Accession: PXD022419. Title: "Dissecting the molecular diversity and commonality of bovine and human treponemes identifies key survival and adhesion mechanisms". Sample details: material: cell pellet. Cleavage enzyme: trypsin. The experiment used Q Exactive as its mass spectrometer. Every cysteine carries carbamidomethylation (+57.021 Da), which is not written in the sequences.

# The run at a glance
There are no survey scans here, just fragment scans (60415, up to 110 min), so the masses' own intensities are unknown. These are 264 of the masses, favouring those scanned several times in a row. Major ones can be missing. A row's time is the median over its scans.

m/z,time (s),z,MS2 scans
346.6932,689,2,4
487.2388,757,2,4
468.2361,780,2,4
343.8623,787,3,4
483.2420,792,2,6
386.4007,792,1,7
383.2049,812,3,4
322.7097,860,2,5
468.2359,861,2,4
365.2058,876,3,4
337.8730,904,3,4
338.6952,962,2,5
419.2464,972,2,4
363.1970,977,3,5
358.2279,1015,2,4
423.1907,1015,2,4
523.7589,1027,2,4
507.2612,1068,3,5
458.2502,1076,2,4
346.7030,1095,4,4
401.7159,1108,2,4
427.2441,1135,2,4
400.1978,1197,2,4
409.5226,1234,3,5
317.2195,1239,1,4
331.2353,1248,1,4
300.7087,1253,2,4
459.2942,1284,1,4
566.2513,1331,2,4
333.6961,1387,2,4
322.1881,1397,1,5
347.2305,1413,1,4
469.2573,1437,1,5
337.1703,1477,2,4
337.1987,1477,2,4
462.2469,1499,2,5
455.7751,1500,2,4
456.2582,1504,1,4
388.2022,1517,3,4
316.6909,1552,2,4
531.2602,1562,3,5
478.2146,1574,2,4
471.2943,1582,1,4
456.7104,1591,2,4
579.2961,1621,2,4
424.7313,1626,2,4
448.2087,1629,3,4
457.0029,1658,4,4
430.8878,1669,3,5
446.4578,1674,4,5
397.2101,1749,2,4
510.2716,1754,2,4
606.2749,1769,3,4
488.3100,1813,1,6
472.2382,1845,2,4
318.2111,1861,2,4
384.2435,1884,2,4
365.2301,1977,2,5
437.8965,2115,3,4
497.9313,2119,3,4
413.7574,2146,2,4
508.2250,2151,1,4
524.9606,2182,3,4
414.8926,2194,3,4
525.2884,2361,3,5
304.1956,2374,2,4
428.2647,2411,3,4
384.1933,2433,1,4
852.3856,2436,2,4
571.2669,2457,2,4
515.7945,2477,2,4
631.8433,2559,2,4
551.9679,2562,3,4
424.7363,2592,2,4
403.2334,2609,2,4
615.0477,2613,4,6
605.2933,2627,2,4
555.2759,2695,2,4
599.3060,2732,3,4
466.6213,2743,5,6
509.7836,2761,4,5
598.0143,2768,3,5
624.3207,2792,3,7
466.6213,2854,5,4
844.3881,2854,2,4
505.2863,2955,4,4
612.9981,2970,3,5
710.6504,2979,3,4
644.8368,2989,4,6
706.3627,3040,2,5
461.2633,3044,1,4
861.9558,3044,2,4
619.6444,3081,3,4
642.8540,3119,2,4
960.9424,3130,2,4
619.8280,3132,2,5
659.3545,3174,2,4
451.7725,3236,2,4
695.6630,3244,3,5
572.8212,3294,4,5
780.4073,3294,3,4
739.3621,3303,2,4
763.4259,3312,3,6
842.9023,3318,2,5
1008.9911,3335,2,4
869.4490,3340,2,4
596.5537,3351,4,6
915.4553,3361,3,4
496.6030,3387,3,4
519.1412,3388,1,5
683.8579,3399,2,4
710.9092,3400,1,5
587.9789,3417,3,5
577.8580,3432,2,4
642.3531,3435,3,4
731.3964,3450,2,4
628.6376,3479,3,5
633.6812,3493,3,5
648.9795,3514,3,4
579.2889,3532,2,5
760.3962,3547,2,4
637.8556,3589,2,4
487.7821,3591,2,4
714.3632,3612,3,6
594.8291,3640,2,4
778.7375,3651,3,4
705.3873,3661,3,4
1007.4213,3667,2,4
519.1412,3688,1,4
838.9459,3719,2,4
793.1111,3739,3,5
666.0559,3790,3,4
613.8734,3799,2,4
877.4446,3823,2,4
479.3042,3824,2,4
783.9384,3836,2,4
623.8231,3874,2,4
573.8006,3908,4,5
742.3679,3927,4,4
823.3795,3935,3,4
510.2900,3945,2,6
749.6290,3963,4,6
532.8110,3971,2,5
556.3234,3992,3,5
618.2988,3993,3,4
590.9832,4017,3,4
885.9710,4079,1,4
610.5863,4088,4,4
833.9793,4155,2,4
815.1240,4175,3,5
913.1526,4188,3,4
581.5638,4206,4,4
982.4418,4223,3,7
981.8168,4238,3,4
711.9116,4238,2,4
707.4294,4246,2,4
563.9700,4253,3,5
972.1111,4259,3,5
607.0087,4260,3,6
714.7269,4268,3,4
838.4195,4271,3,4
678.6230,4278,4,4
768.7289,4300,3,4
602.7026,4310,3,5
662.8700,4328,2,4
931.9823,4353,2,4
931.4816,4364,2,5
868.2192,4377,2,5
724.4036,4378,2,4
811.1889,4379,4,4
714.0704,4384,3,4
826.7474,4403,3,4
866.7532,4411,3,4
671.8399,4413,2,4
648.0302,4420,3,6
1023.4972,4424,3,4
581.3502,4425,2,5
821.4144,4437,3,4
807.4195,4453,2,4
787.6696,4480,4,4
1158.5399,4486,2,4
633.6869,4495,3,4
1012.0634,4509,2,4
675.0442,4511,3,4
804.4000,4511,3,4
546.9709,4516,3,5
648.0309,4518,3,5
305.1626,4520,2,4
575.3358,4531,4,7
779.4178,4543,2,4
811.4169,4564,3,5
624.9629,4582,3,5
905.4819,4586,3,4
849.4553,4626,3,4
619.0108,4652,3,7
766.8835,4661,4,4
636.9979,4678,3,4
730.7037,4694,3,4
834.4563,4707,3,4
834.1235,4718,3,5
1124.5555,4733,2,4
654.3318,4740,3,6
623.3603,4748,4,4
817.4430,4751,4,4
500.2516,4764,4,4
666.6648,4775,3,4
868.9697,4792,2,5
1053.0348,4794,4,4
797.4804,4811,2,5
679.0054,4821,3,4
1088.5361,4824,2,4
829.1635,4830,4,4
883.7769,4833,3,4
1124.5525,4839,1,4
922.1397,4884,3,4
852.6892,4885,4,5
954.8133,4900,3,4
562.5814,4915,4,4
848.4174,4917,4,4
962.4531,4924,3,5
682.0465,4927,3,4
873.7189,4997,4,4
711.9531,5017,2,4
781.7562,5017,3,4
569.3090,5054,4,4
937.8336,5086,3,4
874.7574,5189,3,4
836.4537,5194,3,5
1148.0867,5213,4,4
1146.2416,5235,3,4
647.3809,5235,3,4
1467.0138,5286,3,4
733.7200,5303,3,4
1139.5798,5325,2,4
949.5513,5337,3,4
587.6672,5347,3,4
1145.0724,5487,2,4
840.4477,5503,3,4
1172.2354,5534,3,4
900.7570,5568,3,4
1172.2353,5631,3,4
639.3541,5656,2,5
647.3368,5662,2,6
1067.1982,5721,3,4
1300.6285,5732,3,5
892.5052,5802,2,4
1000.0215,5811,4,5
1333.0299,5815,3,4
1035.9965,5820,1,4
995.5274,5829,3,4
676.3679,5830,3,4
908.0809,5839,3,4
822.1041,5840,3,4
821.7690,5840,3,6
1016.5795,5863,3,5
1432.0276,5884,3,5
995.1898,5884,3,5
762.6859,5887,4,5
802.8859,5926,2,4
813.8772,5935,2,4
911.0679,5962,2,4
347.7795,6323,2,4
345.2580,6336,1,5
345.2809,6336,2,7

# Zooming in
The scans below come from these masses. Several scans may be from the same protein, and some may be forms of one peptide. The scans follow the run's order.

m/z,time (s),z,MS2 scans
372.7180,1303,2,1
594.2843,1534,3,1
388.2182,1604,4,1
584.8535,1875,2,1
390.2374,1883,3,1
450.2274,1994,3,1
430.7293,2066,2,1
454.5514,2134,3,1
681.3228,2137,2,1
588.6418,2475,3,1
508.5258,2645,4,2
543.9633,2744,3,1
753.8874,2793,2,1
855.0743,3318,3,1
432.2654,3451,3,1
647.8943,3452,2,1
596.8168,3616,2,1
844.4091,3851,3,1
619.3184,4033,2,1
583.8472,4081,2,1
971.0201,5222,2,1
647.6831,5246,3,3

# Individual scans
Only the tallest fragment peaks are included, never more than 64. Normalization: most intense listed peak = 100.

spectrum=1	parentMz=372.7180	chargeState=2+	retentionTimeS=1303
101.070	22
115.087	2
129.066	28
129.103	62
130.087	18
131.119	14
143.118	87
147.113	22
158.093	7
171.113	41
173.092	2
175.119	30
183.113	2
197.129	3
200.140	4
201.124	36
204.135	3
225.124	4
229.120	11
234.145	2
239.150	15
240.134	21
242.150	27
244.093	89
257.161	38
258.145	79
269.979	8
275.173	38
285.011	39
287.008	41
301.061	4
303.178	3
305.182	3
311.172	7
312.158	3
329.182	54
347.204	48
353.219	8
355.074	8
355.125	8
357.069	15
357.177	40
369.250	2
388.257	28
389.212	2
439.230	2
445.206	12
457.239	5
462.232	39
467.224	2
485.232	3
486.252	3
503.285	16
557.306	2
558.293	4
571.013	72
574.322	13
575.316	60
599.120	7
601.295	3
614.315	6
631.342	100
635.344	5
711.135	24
Likeliest peptide: IGADIQK (0.50); alternatively LGADLQK (0.50)
These differ only by I and L, which have the same mass.
From: Small ribosomal subunit protein uS3 (rpsC, A0A0B7H212, Treponema phagedenis)
Peak annotations under the best match: 631.34 [y6]; 244.09 [internal GAD]; 143.12 [a2]; 258.15 [y2-17]; 129.10 [y1-18]; 329.18 [a4]; 171.11 [b2]; 357.18 [b4]; 275.17 [y2]; 257.16 [y2-18]; 388.26 [y3]; 242.15 [b3]; 101.07 [Imm-Q]; 147.11 [y1]; 130.09 [y1-17]; 503.29 [y4]; 574.32 [y5]; 614.32 [y6-17]; 486.25 [y4-17]

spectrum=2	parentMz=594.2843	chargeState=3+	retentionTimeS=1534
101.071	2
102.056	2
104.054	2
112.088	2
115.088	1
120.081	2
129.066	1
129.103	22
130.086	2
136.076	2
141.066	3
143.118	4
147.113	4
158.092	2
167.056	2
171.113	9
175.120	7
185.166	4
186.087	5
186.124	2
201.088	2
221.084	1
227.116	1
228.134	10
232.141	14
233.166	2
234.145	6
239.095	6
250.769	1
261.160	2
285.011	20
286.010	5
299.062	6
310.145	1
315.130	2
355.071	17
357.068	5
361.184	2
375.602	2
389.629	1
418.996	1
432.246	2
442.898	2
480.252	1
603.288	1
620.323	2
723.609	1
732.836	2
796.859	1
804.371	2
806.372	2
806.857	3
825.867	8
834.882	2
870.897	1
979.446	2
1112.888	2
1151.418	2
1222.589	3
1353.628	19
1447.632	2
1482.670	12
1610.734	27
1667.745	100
Likeliest peptide: LGGAEMSRTEEMKEGR (0.99)
From: Small ribosomal subunit protein uS3 (rpsC, A0A0B7H212, Treponema phagedenis)
Peak annotations: 1667.75 [y15]; 1610.73 [y14]; 1353.63 [y11]; 232.14 [y2]; 1482.67 [y12]; 228.13 [b3]; 171.11 [b2]; 825.87 [y15-17(2+)]; 175.12 [y1]; 186.09 [internal GGA]; 143.12 [a2]; 1222.59 [y10]; 102.06 [Imm-E]; 361.18 [y3]; 158.09 [y1-17]; 732.84 [y12-18(2+)]; 112.09 [Imm-R-17]; 101.07 [internal GA-28]; 201.09 [internal AE]; 620.32 [y5]; 979.45 [y8]; 104.05 [Imm-M]; 315.13 [internal GGAE]; 796.86 [y14-18(2+)]; 129.07 [internal GA]; 603.29 [y5-17]

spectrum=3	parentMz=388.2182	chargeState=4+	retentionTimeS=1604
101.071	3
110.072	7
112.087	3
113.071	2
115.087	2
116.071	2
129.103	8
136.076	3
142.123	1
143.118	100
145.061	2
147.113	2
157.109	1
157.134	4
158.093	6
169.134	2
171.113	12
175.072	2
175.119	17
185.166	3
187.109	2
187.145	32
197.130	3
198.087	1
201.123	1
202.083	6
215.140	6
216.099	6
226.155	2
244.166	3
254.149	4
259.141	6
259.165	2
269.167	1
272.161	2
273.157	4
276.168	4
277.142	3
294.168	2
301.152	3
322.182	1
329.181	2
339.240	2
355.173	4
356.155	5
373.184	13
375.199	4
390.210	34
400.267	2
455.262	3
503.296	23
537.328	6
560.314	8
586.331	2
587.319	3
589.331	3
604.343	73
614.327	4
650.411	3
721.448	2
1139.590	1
Likeliest peptide: VLSGGVDSNALHRPK (0.90)
From: Transcription termination factor Rho (rho, A0A0B7H1W5, Treponema phagedenis)
Peak annotations: 129.10 [y1-18]; 110.07 [Imm-H]; 537.33 [y4]; 185.17 [a2]; 650.41 [y5]; 112.09 [Imm-R-17]; 244.17 [y2]; 400.27 [y3]; 147.11 [y1]; 721.45 [y6]; 226.16 [y2-18]; 269.17 [y4(2+)]
Apparently also in the isolation window: GITINTR/2 at m/z 387.73, with 171.11 [b2]; 175.12 [y1]; 272.16 [b3]; 276.17 [y2]; 390.21 [y3]; 503.30 [y4]; 604.34 [y5]

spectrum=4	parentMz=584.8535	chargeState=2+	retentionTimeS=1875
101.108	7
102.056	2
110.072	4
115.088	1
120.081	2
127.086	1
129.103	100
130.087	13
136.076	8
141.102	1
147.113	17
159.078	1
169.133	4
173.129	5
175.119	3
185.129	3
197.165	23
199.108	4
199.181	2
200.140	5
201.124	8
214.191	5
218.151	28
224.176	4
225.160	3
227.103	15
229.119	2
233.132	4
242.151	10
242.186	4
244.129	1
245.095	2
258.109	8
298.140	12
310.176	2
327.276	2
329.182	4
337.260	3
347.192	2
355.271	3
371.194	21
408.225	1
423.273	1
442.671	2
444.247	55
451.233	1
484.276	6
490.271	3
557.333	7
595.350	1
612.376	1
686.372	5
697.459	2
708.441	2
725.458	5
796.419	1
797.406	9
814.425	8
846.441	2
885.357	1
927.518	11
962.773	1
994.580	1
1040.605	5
Likeliest peptide: KIIQELPEAK (0.99)
From: Small ribosomal subunit protein uS3 (rpsC, A0A0B7H212, Treponema phagedenis)
Peak annotations: 129.10 [y1-18]; 444.25 [y4]; 218.15 [y2]; 371.19 [internal IQE]; 147.11 [y1]; 227.10 [internal PE]; 130.09 [y1-17]; 298.14 [internal PEA]; 927.52 [y8]; 242.15 [internal IQ]; 797.41 [y7-17]; 258.11 [internal QE]; 201.12 [y2-17]; 814.43 [y7]; 557.33 [y5]; 101.11 [a1]; 484.28 [internal IIQE]; 200.14 [y2-18]; 725.46 [b6]; 214.19 [a2]; 686.37 [y6]; 1040.61 [y9]; 199.11 [internal PE-28]; 242.19 [b2]; 329.18 [y3-18]; 224.18 [b2-18]; 225.16 [b2-17]; 355.27 [b3]; 337.26 [b3-18]; 708.44 [b6-17]; 697.46 [a6]; 327.28 [a3]; 102.06 [Imm-E]; 347.19 [y3]; 612.38 [b5]; 796.42 [y7-18]; 595.35 [b5-17]

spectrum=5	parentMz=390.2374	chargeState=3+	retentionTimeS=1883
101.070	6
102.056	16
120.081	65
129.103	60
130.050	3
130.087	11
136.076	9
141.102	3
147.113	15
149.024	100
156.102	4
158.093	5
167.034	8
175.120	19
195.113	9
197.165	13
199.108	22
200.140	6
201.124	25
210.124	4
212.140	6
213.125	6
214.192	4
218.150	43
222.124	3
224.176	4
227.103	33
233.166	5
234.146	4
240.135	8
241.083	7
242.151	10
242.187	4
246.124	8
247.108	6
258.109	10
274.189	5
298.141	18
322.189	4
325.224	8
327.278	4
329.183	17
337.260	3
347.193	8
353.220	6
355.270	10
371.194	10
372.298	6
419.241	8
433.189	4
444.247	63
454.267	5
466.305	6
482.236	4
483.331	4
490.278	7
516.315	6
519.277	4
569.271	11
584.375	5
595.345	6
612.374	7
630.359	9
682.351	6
The same neutral mass as scan 4, at another charge and at about the same time. The peaks in common include scan 4's b2, b3, b5, y1, y2, y3 and y4.
Likeliest peptide: KIIQELPEAK (0.99)
From: Small ribosomal subunit protein uS3 (rpsC, A0A0B7H212, Treponema phagedenis)
Peak annotations: 444.25 [y4]; 129.10 [y1-18]; 218.15 [y2]; 201.12 [y2-17]; 298.14 [internal PEA]; 329.18 [y3-18]; 102.06 [Imm-E]; 147.11 [y1]; 130.09 [y1-17]; 371.19 [internal IQE]; 355.27 [b3]; 347.19 [y3]; 612.37 [b5]; 595.35 [b5-17]; 101.07 [Imm-Q]; 466.31 [b4-17]; 200.14 [y2-18]; 584.38 [a5]; 233.17 [b4-18(2+)]; 483.33 [b4]; 224.18 [b2-18]; 327.28 [a3]; 214.19 [a2]; 242.19 [b2]; 337.26 [b3-18]

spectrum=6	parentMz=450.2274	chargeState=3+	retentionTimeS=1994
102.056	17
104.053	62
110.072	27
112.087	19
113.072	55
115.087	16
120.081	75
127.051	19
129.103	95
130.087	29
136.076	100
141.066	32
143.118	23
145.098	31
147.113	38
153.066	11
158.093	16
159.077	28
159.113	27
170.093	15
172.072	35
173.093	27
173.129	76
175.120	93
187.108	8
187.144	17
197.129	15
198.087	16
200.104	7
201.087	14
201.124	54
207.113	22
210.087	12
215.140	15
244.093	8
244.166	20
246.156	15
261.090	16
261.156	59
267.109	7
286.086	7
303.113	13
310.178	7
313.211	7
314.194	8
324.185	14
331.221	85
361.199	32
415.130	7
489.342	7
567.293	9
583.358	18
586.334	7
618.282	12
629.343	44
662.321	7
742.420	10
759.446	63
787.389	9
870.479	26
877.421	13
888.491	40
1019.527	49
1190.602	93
Likeliest peptide: GTGNMEISLDRR (0.99)
From: Transcription termination factor Rho (rho, A0A0B7H1W5, Treponema phagedenis)
Peak annotations: 175.12 [y1]; 1190.60 [y10]; 331.22 [y2]; 759.45 [y6]; 104.05 [Imm-M]; 1019.53 [y8]; 629.34 [y5-17]; 888.49 [y7]; 141.07 [b2-18]; 159.08 [b2]; 870.48 [y7-18]; 112.09 [Imm-R-17]; 102.06 [Imm-E]; 158.09 [y1-17]; 198.09 [b3-18]; 303.11 [internal GNM]; 742.42 [y6-17]; 567.29 [y9(2+)]; 314.19 [y2-17]; 313.21 [y2-18]

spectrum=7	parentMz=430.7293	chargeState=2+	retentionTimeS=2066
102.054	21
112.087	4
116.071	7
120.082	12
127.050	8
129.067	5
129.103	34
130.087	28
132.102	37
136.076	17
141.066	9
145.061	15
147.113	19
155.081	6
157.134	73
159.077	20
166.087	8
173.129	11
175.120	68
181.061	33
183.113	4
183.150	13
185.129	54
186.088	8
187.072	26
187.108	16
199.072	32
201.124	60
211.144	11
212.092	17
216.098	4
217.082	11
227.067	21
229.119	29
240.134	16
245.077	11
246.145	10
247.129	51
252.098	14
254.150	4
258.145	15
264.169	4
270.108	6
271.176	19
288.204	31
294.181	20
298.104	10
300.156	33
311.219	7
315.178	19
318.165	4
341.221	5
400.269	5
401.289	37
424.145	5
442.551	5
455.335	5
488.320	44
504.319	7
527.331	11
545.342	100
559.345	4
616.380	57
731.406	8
Likeliest peptide: EDAGSLLR (0.99)
From: Small ribosomal subunit protein uS3 (rpsC, A0A0B7H212, Treponema phagedenis)
Peak annotations: 545.34 [y5]; 175.12 [y1]; 616.38 [y6]; 488.32 [y4]; 401.29 [y3]; 288.20 [y2]; 102.05 [a1]; 227.07 [b2-18]; 271.18 [y2-17]; 240.13 [internal GSL-18]; 258.15 [internal GSL]; 527.33 [y5-18]; 217.08 [a2]; 245.08 [b2]; 298.10 [b3-18]; 731.41 [y7]; 112.09 [Imm-R-17]; 264.17 [y5-18(2+)]; 216.10 [internal AGS]

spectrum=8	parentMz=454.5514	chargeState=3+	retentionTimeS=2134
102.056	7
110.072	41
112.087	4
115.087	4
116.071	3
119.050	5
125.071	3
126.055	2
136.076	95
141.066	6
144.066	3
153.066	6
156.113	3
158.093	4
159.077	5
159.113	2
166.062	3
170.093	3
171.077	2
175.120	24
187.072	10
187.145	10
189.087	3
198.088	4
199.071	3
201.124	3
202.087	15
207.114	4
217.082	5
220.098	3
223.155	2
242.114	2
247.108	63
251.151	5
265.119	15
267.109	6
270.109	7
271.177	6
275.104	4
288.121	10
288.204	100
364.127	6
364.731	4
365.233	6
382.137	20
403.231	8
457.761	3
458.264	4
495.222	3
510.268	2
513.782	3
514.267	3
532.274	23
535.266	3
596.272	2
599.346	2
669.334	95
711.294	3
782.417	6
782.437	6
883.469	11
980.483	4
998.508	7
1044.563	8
Likeliest peptide: EYADTLHEDLR (0.99)
From: Small ribosomal subunit protein uS3 (rpsC, A0A0B7H212, Treponema phagedenis)
Peak annotations: 288.20 [y2]; 669.33 [y5]; 136.08 [Imm-Y]; 110.07 [Imm-H]; 175.12 [y1]; 532.27 [y4]; 382.14 [internal HED]; 265.12 [a2]; 883.47 [y7]; 288.12 [internal ADT]; 187.07 [internal AD]; 403.23 [y3]; 270.11 [internal ADT-18]; 102.06 [a1]; 782.42 [y6]; 267.11 [internal HE]; 271.18 [y2-17]; 364.13 [internal HED-18]; 159.08 [internal AD-28]; 217.08 [internal DT]; 251.15 [internal LH]; 980.48 [y8-18]; 158.09 [y1-17]; 112.09 [Imm-R-17]; 275.10 [b2-18]; 495.22 [internal LHED]; 189.09 [internal DT-28]; 199.07 [internal DT-18]; 514.27 [y4-18]; 535.27 [y9(2+)]; 223.16 [internal LH-28]

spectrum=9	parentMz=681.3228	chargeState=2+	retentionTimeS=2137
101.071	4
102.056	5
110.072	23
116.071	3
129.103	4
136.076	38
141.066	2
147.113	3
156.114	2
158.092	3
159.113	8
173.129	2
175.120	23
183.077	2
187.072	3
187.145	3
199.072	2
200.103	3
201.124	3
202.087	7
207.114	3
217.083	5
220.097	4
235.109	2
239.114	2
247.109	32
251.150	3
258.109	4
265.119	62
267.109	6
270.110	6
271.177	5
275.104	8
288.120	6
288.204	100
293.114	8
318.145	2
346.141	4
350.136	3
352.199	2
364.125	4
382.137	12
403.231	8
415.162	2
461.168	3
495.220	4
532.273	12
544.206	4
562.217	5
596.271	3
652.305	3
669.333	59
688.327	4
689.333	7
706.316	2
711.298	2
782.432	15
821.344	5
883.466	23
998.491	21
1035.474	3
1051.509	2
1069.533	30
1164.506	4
Same neutral mass as scan 8, at another charge and at about the same time. Recurring here: that scan's y1, y2, y3, y4, y5 and y7.
Likeliest peptide: EYADTLHEDLR (0.99)
From: Small ribosomal subunit protein uS3 (rpsC, A0A0B7H212, Treponema phagedenis)
Peak annotations: 288.20 [y2]; 265.12 [a2]; 669.33 [y5]; 136.08 [Imm-Y]; 1069.53 [y9]; 883.47 [y7]; 110.07 [Imm-H]; 175.12 [y1]; 998.49 [y8]; 532.27 [y4]; 382.14 [internal HED]; 275.10 [b2-18]; 403.23 [y3]; 293.11 [b2]; 288.12 [internal ADT]; 270.11 [internal ADT-18]; 267.11 [internal HE]; 271.18 [y2-17]; 102.06 [a1]; 562.22 [b5-18]; 217.08 [internal DT]; 495.22 [internal LHED]; 346.14 [b3-18]; 364.13 [internal HED-18]; 158.09 [y1-17]; 207.11 [internal YA-28]; 187.07 [internal AD]; 251.15 [internal LH]; 461.17 [b4-18]; 652.31 [y5-17]; 350.14 [internal YAD]; 352.20 [internal TLH]; 199.07 [internal DT-18]; 235.11 [internal YA]; 239.11 [internal HE-28]

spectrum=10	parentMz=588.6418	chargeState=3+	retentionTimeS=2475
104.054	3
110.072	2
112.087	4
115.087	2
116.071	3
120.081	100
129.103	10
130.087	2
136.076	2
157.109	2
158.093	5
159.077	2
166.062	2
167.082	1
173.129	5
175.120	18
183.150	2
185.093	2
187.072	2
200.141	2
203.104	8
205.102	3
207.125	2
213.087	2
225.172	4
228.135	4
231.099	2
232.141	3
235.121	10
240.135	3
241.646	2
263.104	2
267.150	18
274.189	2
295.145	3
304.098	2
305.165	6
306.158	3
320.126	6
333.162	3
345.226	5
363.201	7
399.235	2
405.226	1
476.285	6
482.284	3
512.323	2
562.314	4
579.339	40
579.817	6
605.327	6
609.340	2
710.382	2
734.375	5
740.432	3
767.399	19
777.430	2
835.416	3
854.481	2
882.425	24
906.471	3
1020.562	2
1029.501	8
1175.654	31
Likeliest peptide: EKLNLETTTEEISTR (0.90)
From: Transcription termination factor Rho (rho, A0A0B7H1W5, Treponema phagedenis)
Peak annotations: 175.12 [y1]; 363.20 [y3]; 476.29 [y4]; 605.33 [y5]; 158.09 [y1-17]; 734.38 [y6]; 112.09 [Imm-R-17]; 835.42 [y7]; 240.14 [b2-18]; 710.38 [b6-17]; 157.11 [y1-18]
Apparently also in the isolation window: FFDGMPHAVR/2 at m/z 588.79, with 274.19 [y2]; 295.15 [b2]; 345.23 [y3]; 482.28 [y4]; 579.34 [y5]; 767.40 [y7]; 882.43 [y8]; 1029.50 [y9]

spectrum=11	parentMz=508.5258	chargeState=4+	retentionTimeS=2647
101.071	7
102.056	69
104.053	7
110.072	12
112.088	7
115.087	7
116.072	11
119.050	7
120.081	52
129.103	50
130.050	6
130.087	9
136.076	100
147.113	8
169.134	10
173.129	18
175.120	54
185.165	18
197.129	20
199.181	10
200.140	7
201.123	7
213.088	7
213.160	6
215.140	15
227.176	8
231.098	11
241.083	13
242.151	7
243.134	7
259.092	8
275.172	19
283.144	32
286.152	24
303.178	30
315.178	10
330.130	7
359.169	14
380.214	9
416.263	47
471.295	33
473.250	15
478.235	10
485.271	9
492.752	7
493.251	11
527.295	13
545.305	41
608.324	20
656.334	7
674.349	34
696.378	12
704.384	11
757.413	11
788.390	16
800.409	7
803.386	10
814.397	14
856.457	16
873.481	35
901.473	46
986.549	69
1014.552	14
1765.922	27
Likeliest peptide: SGTRKEELLLTEEELQR (0.99)
From: Transcription termination factor Rho (rho, A0A0B7H1W5, Treponema phagedenis)
Peak annotations: 102.06 [Imm-E]; 175.12 [y1]; 416.26 [y3]; 901.47 [b8]; 545.31 [y4]; 873.48 [a8]; 674.35 [y5]; 303.18 [y2]; 286.15 [y2-17]; 788.39 [b7]; 1014.55 [b9]; 527.30 [y4-18]; 315.18 [internal GTR]; 803.39 [y6]; 101.07 [Imm-Q]; 656.33 [y5-18]; 112.09 [Imm-R-17]

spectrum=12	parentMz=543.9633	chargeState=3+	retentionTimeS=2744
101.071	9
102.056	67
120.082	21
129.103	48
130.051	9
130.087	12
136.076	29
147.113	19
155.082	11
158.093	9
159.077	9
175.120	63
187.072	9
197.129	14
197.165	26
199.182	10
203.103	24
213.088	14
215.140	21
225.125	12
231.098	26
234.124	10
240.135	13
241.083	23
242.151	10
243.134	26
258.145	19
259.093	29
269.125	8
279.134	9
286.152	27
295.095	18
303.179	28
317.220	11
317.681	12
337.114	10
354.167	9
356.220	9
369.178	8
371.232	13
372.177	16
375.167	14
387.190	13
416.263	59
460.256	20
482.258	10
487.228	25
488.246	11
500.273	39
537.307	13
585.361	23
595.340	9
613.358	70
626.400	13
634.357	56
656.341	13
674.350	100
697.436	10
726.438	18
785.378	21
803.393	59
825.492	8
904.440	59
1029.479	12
Compared with scan 11, the neutral mass is about 401.21 Da lighter. Shared peaks include scan 11's y1, y2, y3, y5 and y6. Moved by the same mass: that scan's b7 to 387.19 (b3 here), b8 to 500.27 (b4 here), b9 to 613.36 (b5 here).
Likeliest peptide: KEELLLTEEELQR (0.99)
From: Transcription termination factor Rho (rho, A0A0B7H1W5, Treponema phagedenis)
Peak annotations: 674.35 [y5]; 613.36 [b5]; 102.06 [Imm-E]; 175.12 [y1]; 416.26 [y3]; 803.39 [y6]; 904.44 [y7]; 500.27 [b4]; 259.09 [internal EE]; 303.18 [y2]; 286.15 [y2-17]; 231.10 [internal TE]; 243.13 [internal EL]; 203.10 [internal TE-28]; 241.08 [internal EE-18]; 585.36 [a5]; 215.14 [internal LT]; 785.38 [y6-18]; 258.15 [b2]; 726.44 [b6]; 372.18 [internal EEL]; 197.13 [internal LT-18]; 213.09 [internal TE-18]; 387.19 [b3]; 240.14 [b2-18]; 656.34 [y5-18]; 225.13 [internal EL-18]; 482.26 [b4-18]; 242.15 [internal LQ]; 158.09 [y1-17]; 101.07 [Imm-Q]; 354.17 [internal EEL-18]; 356.22 [internal ELL]; 369.18 [b3-18]

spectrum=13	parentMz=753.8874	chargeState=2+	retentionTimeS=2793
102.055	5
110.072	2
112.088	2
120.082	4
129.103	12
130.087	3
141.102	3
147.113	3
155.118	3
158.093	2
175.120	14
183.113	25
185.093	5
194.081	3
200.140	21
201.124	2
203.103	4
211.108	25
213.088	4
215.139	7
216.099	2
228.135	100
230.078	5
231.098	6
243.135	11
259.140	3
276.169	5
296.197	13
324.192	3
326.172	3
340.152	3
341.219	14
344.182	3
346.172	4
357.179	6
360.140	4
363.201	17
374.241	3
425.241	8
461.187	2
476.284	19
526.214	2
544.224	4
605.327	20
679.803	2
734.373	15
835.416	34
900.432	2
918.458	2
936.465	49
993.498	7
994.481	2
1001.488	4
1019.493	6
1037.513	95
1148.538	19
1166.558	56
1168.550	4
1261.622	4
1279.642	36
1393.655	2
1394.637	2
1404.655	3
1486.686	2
Against scan 10, this peptide measures about 257.14 Da lighter. Shared peaks include that scan's y1, y3, y4, y5, y6 and y7.
Likeliest peptide: LNLETTTEEISTR (0.99)
From: Transcription termination factor Rho (rho, A0A0B7H1W5, Treponema phagedenis)
Peak annotations: 228.14 [b2]; 1037.51 [y9]; 1166.56 [y10]; 936.47 [y8]; 1279.64 [y11]; 835.42 [y7]; 211.11 [b2-17]; 183.11 [internal IS-18]; 200.14 [a2]; 605.33 [y5]; 1148.54 [y10-18]; 476.28 [y4]; 363.20 [y3]; 734.37 [y6]; 175.12 [y1]; 341.22 [b3]; 243.14 [internal LE]; 215.14 [internal LE-28]; 357.18 [internal NLE]; 231.10 [internal ET]; 185.09 [internal TT-18]; 276.17 [y2]; 102.06 [Imm-E]; 1261.62 [y11-18]; 203.10 [internal TT]; 346.17 [y3-17]; 213.09 [internal ET-18]; 360.14 [internal TEE]; 324.19 [b3-17]; 344.18 [internal LET]; 326.17 [internal LET-18]; 259.14 [y2-17]; 461.19 [internal TTEE]; 158.09 [y1-17]; 201.12 [internal IS]; 918.46 [y8-18]; 112.09 [Imm-R-17]

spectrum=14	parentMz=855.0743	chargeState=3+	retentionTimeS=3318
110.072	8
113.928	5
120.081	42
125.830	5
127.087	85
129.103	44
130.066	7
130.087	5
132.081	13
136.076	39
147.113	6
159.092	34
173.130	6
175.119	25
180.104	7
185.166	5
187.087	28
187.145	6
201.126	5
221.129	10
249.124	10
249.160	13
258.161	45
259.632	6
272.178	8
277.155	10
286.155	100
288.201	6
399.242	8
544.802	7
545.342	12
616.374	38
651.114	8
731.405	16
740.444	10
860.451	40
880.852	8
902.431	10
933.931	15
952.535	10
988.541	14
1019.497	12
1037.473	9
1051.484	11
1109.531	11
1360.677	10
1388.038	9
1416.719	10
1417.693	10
Against scan 7, the neutral mass is about 1702.76 Da heavier. Recurring here: that scan's y1, y2, y5, y6 and y7.
Likeliest peptide: VWLYAGM(ox)M(ox)YGNEQKEDAGSLLR (0.90)
From: Small ribosomal subunit protein uS3 (rpsC, A0A0B7H212, Treponema phagedenis)
Peak annotations: 286.16 [b2]; 258.16 [a2]; 860.45 [y8]; 136.08 [Imm-Y]; 616.37 [y6]; 159.09 [Imm-W]; 175.12 [y1]; 731.41 [y7]; 988.54 [y9]; 249.16 [internal LY-28]; 545.34 [y5]; 1416.72 [y13]; 277.16 [internal LY]; 399.24 [b3]; 288.20 [y2]

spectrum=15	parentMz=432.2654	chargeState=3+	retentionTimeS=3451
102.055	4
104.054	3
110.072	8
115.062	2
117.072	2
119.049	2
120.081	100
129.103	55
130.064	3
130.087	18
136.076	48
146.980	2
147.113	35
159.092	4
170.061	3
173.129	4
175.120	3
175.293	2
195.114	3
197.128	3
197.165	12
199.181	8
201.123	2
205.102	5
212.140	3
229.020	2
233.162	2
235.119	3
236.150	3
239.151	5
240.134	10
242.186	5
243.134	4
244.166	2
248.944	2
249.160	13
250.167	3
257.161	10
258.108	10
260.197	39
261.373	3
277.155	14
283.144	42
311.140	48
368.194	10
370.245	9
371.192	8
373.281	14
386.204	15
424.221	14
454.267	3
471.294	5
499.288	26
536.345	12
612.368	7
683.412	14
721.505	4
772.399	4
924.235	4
Likeliest peptide: KQEIIFYILK (0.99)
From: Transcription termination factor Rho (rho, A0A0B7H1W5, Treponema phagedenis)
Peak annotations: 120.08 [Imm-F]; 129.10 [y1-18]; 311.14 [internal FY]; 136.08 [Imm-Y]; 283.14 [internal FY-28]; 260.20 [y2]; 147.11 [y1]; 499.29 [b4]; 130.09 [y1-17]; 386.20 [b3]; 683.41 [y5]; 424.22 [internal IFY]; 373.28 [y3]; 277.16 [internal YI]; 249.16 [internal YI-28]; 536.35 [y4]; 257.16 [b2]; 368.19 [b3-18]; 258.11 [internal QE]; 240.13 [b2-17]; 371.19 [internal QEI]; 612.37 [b5]; 471.29 [a4]; 239.15 [b2-18]; 242.19 [y2-18]; 102.06 [Imm-E]; 243.13 [internal EI]

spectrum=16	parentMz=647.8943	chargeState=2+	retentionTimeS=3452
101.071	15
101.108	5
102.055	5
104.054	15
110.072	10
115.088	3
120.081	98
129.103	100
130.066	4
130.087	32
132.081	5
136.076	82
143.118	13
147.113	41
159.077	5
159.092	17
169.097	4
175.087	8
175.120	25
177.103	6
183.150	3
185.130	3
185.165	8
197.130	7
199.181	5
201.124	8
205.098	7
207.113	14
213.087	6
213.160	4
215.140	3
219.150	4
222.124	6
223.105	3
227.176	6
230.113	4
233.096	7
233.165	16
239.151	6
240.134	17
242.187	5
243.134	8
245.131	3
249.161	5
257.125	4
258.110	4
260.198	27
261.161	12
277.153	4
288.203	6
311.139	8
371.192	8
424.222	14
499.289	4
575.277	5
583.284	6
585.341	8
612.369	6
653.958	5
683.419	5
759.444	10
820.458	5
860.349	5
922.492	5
Same neutral mass as scan 15, in a different charge state and at about the same time. The peaks in common include scan 15's b4, b5, y1, y2 and y5.
Likeliest peptide: KQEIIFYILK (0.99)
From: Transcription termination factor Rho (rho, A0A0B7H1W5, Treponema phagedenis)
Peak annotations: 129.10 [y1-18]; 120.08 [Imm-F]; 136.08 [Imm-Y]; 147.11 [y1]; 130.09 [y1-17]; 260.20 [y2]; 240.13 [b2-17]; 233.17 [internal IF-28]; 101.07 [Imm-Q]; 424.22 [internal IFY]; 261.16 [internal IF]; 759.44 [b6]; 311.14 [internal FY]; 371.19 [internal QEI]; 243.13 [internal EI]; 612.37 [b5]; 239.15 [b2-18]; 227.18 [internal II]; 102.06 [Imm-E]; 199.18 [internal II-28]; 101.11 [a1]; 242.19 [y2-18]; 249.16 [internal YI-28]; 683.42 [y5]; 230.11 [internal QE-28]; 258.11 [internal QE]; 499.29 [b4]; 277.15 [internal YI]; 215.14 [internal EI-28]

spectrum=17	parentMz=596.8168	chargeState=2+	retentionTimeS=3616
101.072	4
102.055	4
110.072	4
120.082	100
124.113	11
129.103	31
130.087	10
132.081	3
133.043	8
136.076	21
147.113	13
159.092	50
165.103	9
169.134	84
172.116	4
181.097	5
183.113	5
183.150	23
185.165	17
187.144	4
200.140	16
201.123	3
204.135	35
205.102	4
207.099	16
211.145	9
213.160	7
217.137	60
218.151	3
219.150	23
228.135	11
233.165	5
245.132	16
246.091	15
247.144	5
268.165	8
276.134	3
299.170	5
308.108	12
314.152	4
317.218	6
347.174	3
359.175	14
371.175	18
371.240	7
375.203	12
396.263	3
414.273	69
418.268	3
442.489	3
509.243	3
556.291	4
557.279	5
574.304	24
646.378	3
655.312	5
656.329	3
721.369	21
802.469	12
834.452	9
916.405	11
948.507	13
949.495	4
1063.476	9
Likeliest peptide: IMNLFCPIGK (0.99)
From: Transcription termination factor Rho (rho, A0A0B7H1W5, Treponema phagedenis)
Peak annotations: 120.08 [Imm-F]; 414.27 [y4]; 217.14 [a2]; 204.14 [y2]; 129.10 [y1-18]; 574.30 [y5]; 183.15 [internal PI-28]; 721.37 [y6]; 371.18 [internal CPI]; 245.13 [b2]; 200.14 [internal NL-28]; 246.09 [internal MN]; 359.18 [b3]; 948.51 [y8]; 147.11 [y1]; 375.20 [internal NLF]; 308.11 [internal FC]; 228.14 [internal NL]; 130.09 [y1-17]; 211.15 [internal PI]; 834.45 [y7]; 268.17 [internal PIG]; 133.04 [Imm-C(cam)]; 317.22 [y3]; 557.28 [y5-17]; 396.26 [y4-18]

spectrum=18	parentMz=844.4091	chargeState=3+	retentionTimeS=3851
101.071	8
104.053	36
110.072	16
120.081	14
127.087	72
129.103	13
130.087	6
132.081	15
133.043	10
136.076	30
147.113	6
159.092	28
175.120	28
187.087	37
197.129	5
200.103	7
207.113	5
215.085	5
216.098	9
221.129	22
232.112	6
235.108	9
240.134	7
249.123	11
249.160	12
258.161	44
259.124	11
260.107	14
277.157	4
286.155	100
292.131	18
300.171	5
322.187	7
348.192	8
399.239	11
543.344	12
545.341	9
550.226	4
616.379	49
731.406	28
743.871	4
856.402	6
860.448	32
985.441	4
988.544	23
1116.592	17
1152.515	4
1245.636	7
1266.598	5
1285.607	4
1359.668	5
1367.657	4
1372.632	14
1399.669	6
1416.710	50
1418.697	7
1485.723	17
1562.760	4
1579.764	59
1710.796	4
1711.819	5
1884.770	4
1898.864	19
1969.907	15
Relative to scan 14, this peptide measures about 32.00 Da lighter. Shared peaks include that scan's b3, y1, y5, y6, y7, y8, y9 and y13.
Likeliest peptide: VWLYAGMMYGNEQKEDAGSLLR (0.99)
From: Small ribosomal subunit protein uS3 (rpsC, A0A0B7H212, Treponema phagedenis)
Peak annotations: 286.16 [b2]; 1579.76 [y14]; 1416.71 [y13]; 616.38 [y6]; 258.16 [a2]; 104.05 [Imm-M]; 860.45 [y8]; 136.08 [Imm-Y]; 175.12 [y1]; 159.09 [Imm-W]; 731.41 [y7]; 988.54 [y9]; 1898.86 [y17]; 292.13 [internal YAG]; 1116.59 [y10]; 1969.91 [y18]; 260.11 [internal AGM]; 249.16 [internal LY-28]; 399.24 [b3]; 235.11 [internal YA]; 545.34 [y5]; 216.10 [internal AGS]; 348.19 [internal LYA]; 101.07 [Imm-Q]; 1245.64 [y11]; 1399.67 [y13-17]; 300.17 [internal WL]; 207.11 [internal YA-28]; 1359.67 [y12]; 985.44 [y18(2+)]; 277.16 [internal LY]; 1710.80 [y15]; 1562.76 [y14-17]

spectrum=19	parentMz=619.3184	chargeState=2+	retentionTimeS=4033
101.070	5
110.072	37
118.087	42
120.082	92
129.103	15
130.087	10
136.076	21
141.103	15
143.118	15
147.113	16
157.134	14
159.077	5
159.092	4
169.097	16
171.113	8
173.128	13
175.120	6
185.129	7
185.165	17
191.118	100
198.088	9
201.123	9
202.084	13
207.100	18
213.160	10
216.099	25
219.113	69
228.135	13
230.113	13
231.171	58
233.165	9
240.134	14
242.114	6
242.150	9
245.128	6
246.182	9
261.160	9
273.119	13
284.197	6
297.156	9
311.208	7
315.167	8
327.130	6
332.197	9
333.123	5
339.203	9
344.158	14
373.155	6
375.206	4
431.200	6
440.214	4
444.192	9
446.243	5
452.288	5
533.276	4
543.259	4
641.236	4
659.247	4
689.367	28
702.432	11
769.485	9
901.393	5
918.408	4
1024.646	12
Likeliest peptide: AFLNSMNTGALV (0.99)
From: Transcription termination factor Rho (rho, A0A0B7H1W5, Treponema phagedenis)
Peak annotations: 191.12 [a2]; 120.08 [Imm-F]; 219.11 [b2]; 231.17 [y2]; 118.09 [y1]; 344.16 [internal NTGA]; 230.11 [internal TGA]; 273.12 [internal NTG]; 213.16 [y2-18]; 332.20 [b3]; 297.16 [internal LNS-18]; 242.15 [internal GAL]; 315.17 [internal LNS]; 284.20 [y3-18]; 333.12 [internal NSM]; 446.24 [b4]; 918.41 [b9-18]; 533.28 [b5]; 375.21 [internal FLN]

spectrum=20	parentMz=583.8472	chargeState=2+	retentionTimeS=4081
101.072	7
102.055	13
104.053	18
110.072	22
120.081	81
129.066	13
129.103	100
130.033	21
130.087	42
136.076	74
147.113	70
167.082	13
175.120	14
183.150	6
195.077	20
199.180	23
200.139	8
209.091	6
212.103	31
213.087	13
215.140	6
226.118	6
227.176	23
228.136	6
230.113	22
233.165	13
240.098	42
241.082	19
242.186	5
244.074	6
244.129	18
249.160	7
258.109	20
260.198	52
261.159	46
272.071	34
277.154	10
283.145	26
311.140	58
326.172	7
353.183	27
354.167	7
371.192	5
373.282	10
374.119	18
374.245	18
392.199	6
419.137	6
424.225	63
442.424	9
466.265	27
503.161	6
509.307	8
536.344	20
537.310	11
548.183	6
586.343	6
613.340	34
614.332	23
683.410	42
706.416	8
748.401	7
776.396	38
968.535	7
Compared with scan 16, the neutral mass is about 128.09 Da lighter. Recurring here: that scan's y1, y2 and y5. Shifted by that mass: scan 16's b4 to 371.19 (b3 here).
Likeliest peptide: QEIIFYILK (0.99)
From: Transcription termination factor Rho (rho, A0A0B7H1W5, Treponema phagedenis)
Peak annotations: 129.10 [y1-18]; 120.08 [Imm-F]; 136.08 [Imm-Y]; 147.11 [y1]; 424.23 [internal IFY]; 311.14 [internal FY]; 260.20 [y2]; 261.16 [internal IF]; 130.09 [y1-17]; 240.10 [b2-18]; 683.41 [y5]; 776.40 [b6-18]; 613.34 [b5-18]; 466.27 [b4-18]; 353.18 [b3-18]; 283.15 [internal FY-28]; 199.18 [internal II-28]; 227.18 [internal II]; 230.11 [a2]; 536.34 [y4]; 258.11 [b2]; 241.08 [b2-17]; 374.25 [internal IIF]; 102.06 [Imm-E]; 233.17 [internal IF-28]; 537.31 [internal IIFY]; 277.15 [internal YI]; 373.28 [y3]; 354.17 [b3-17]; 249.16 [internal YI-28]; 101.07 [a1]; 242.19 [y2-18]; 371.19 [b3]

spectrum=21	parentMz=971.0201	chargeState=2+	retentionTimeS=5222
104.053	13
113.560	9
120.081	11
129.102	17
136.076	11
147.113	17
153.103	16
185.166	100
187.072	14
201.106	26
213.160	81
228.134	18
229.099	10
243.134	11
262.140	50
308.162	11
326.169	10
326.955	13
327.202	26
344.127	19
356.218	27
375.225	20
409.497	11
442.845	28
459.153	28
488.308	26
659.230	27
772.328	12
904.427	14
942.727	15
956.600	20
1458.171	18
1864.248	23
Likeliest peptide: VINPMDDAEIIELLIDK (0.90)
From: Transcription termination factor Rho (rho, A0A0B7H1W5, Treponema phagedenis)
Peak annotations: 185.17 [a2]; 213.16 [b2]; 262.14 [y2]; 459.15 [internal PMDD]; 659.23 [internal PMDDAE]; 356.22 [internal EII]; 488.31 [y4]; 201.11 [internal PM-28]; 327.20 [b3]; 956.60 [y8]; 375.23 [y3]; 344.13 [internal PMD]; 228.13 [internal IN]; 147.11 [y1]; 129.10 [y1-18]; 187.07 [internal DA]; 104.05 [Imm-M]; 243.13 [internal EI]; 229.10 [internal PM]

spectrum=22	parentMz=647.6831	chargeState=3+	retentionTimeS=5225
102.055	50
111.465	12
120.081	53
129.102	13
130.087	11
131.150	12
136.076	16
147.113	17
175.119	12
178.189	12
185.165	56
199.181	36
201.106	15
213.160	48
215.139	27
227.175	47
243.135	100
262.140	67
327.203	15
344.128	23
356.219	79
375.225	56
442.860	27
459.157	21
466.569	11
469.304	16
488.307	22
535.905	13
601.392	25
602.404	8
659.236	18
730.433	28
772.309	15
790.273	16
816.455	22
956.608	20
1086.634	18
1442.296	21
The same neutral mass as scan 21, in a different charge state and at about the same time. The peaks in common include that scan's b2, b3, y1, y2, y3, y4 and y8.
Likeliest peptide: VINPMDDAEIIELLIDK (0.99)
From: Transcription termination factor Rho (rho, A0A0B7H1W5, Treponema phagedenis)
Peak annotations: 356.22 [internal EII]; 262.14 [y2]; 185.17 [a2]; 375.23 [y3]; 102.06 [Imm-E]; 213.16 [b2]; 730.43 [y6]; 601.39 [y5]; 344.13 [internal PMD]; 488.31 [y4]; 459.16 [internal PMDD]; 956.61 [y8]; 659.24 [internal PMDDAE]; 147.11 [y1]; 469.30 [internal IIEL]; 327.20 [b3]; 129.10 [y1-18]; 130.09 [y1-17]

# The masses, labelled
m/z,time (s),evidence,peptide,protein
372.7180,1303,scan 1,IGADIQK (I or L uncertain),rpsC
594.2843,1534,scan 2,LGGAEMSRTEEMKEGR,rpsC
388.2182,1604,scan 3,VLSGGVDSNALHRPK,rho
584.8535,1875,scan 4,KIIQELPEAK,rpsC
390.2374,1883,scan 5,KIIQELPEAK,rpsC
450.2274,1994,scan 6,GTGNMEISLDRR,rho
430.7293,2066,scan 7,EDAGSLLR,rpsC
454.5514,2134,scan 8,EYADTLHEDLR,rpsC
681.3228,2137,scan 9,EYADTLHEDLR,rpsC
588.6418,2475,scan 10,EKLNLETTTEEISTR,rho
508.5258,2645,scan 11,SGTRKEELLLTEEELQR,rho
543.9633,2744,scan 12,KEELLLTEEELQR,rho
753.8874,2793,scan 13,LNLETTTEEISTR,rho
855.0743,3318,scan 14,VWLYAGM(ox)M(ox)YGNEQKEDAGSLLR,rpsC
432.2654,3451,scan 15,KQEIIFYILK,rho
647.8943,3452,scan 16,KQEIIFYILK,rho
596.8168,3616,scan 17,IMNLFCPIGK,rho
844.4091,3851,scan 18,VWLYAGMMYGNEQKEDAGSLLR,rpsC
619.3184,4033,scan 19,AFLNSMNTGALV,rho
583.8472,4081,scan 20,QEIIFYILK,rho
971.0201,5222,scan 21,VINPMDDAEIIELLIDK,rho
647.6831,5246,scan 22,VINPMDDAEIIELLIDK,rho

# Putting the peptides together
- Scans 1, 2, 4, 5, 7, 8, 9, 14 and 18: 6 peptides of Small ribosomal subunit protein uS3 (rpsC, A0A0B7H212, Treponema phagedenis). These scans cover residues 28-38, 41-50, 89-95, 159-174 and 202-223 of its 251 residues.
- Scans 3, 6, 10, 11, 12, 13, 15, 16, 17, 19, 20, 21 and 22: 11 peptides of Transcription termination factor Rho (rho, A0A0B7H1W5, Treponema phagedenis). These scans cover residues 139-148, 251-275, 389-403, 442-453, 468-484, 491-507 and 516-527 of its 527 residues.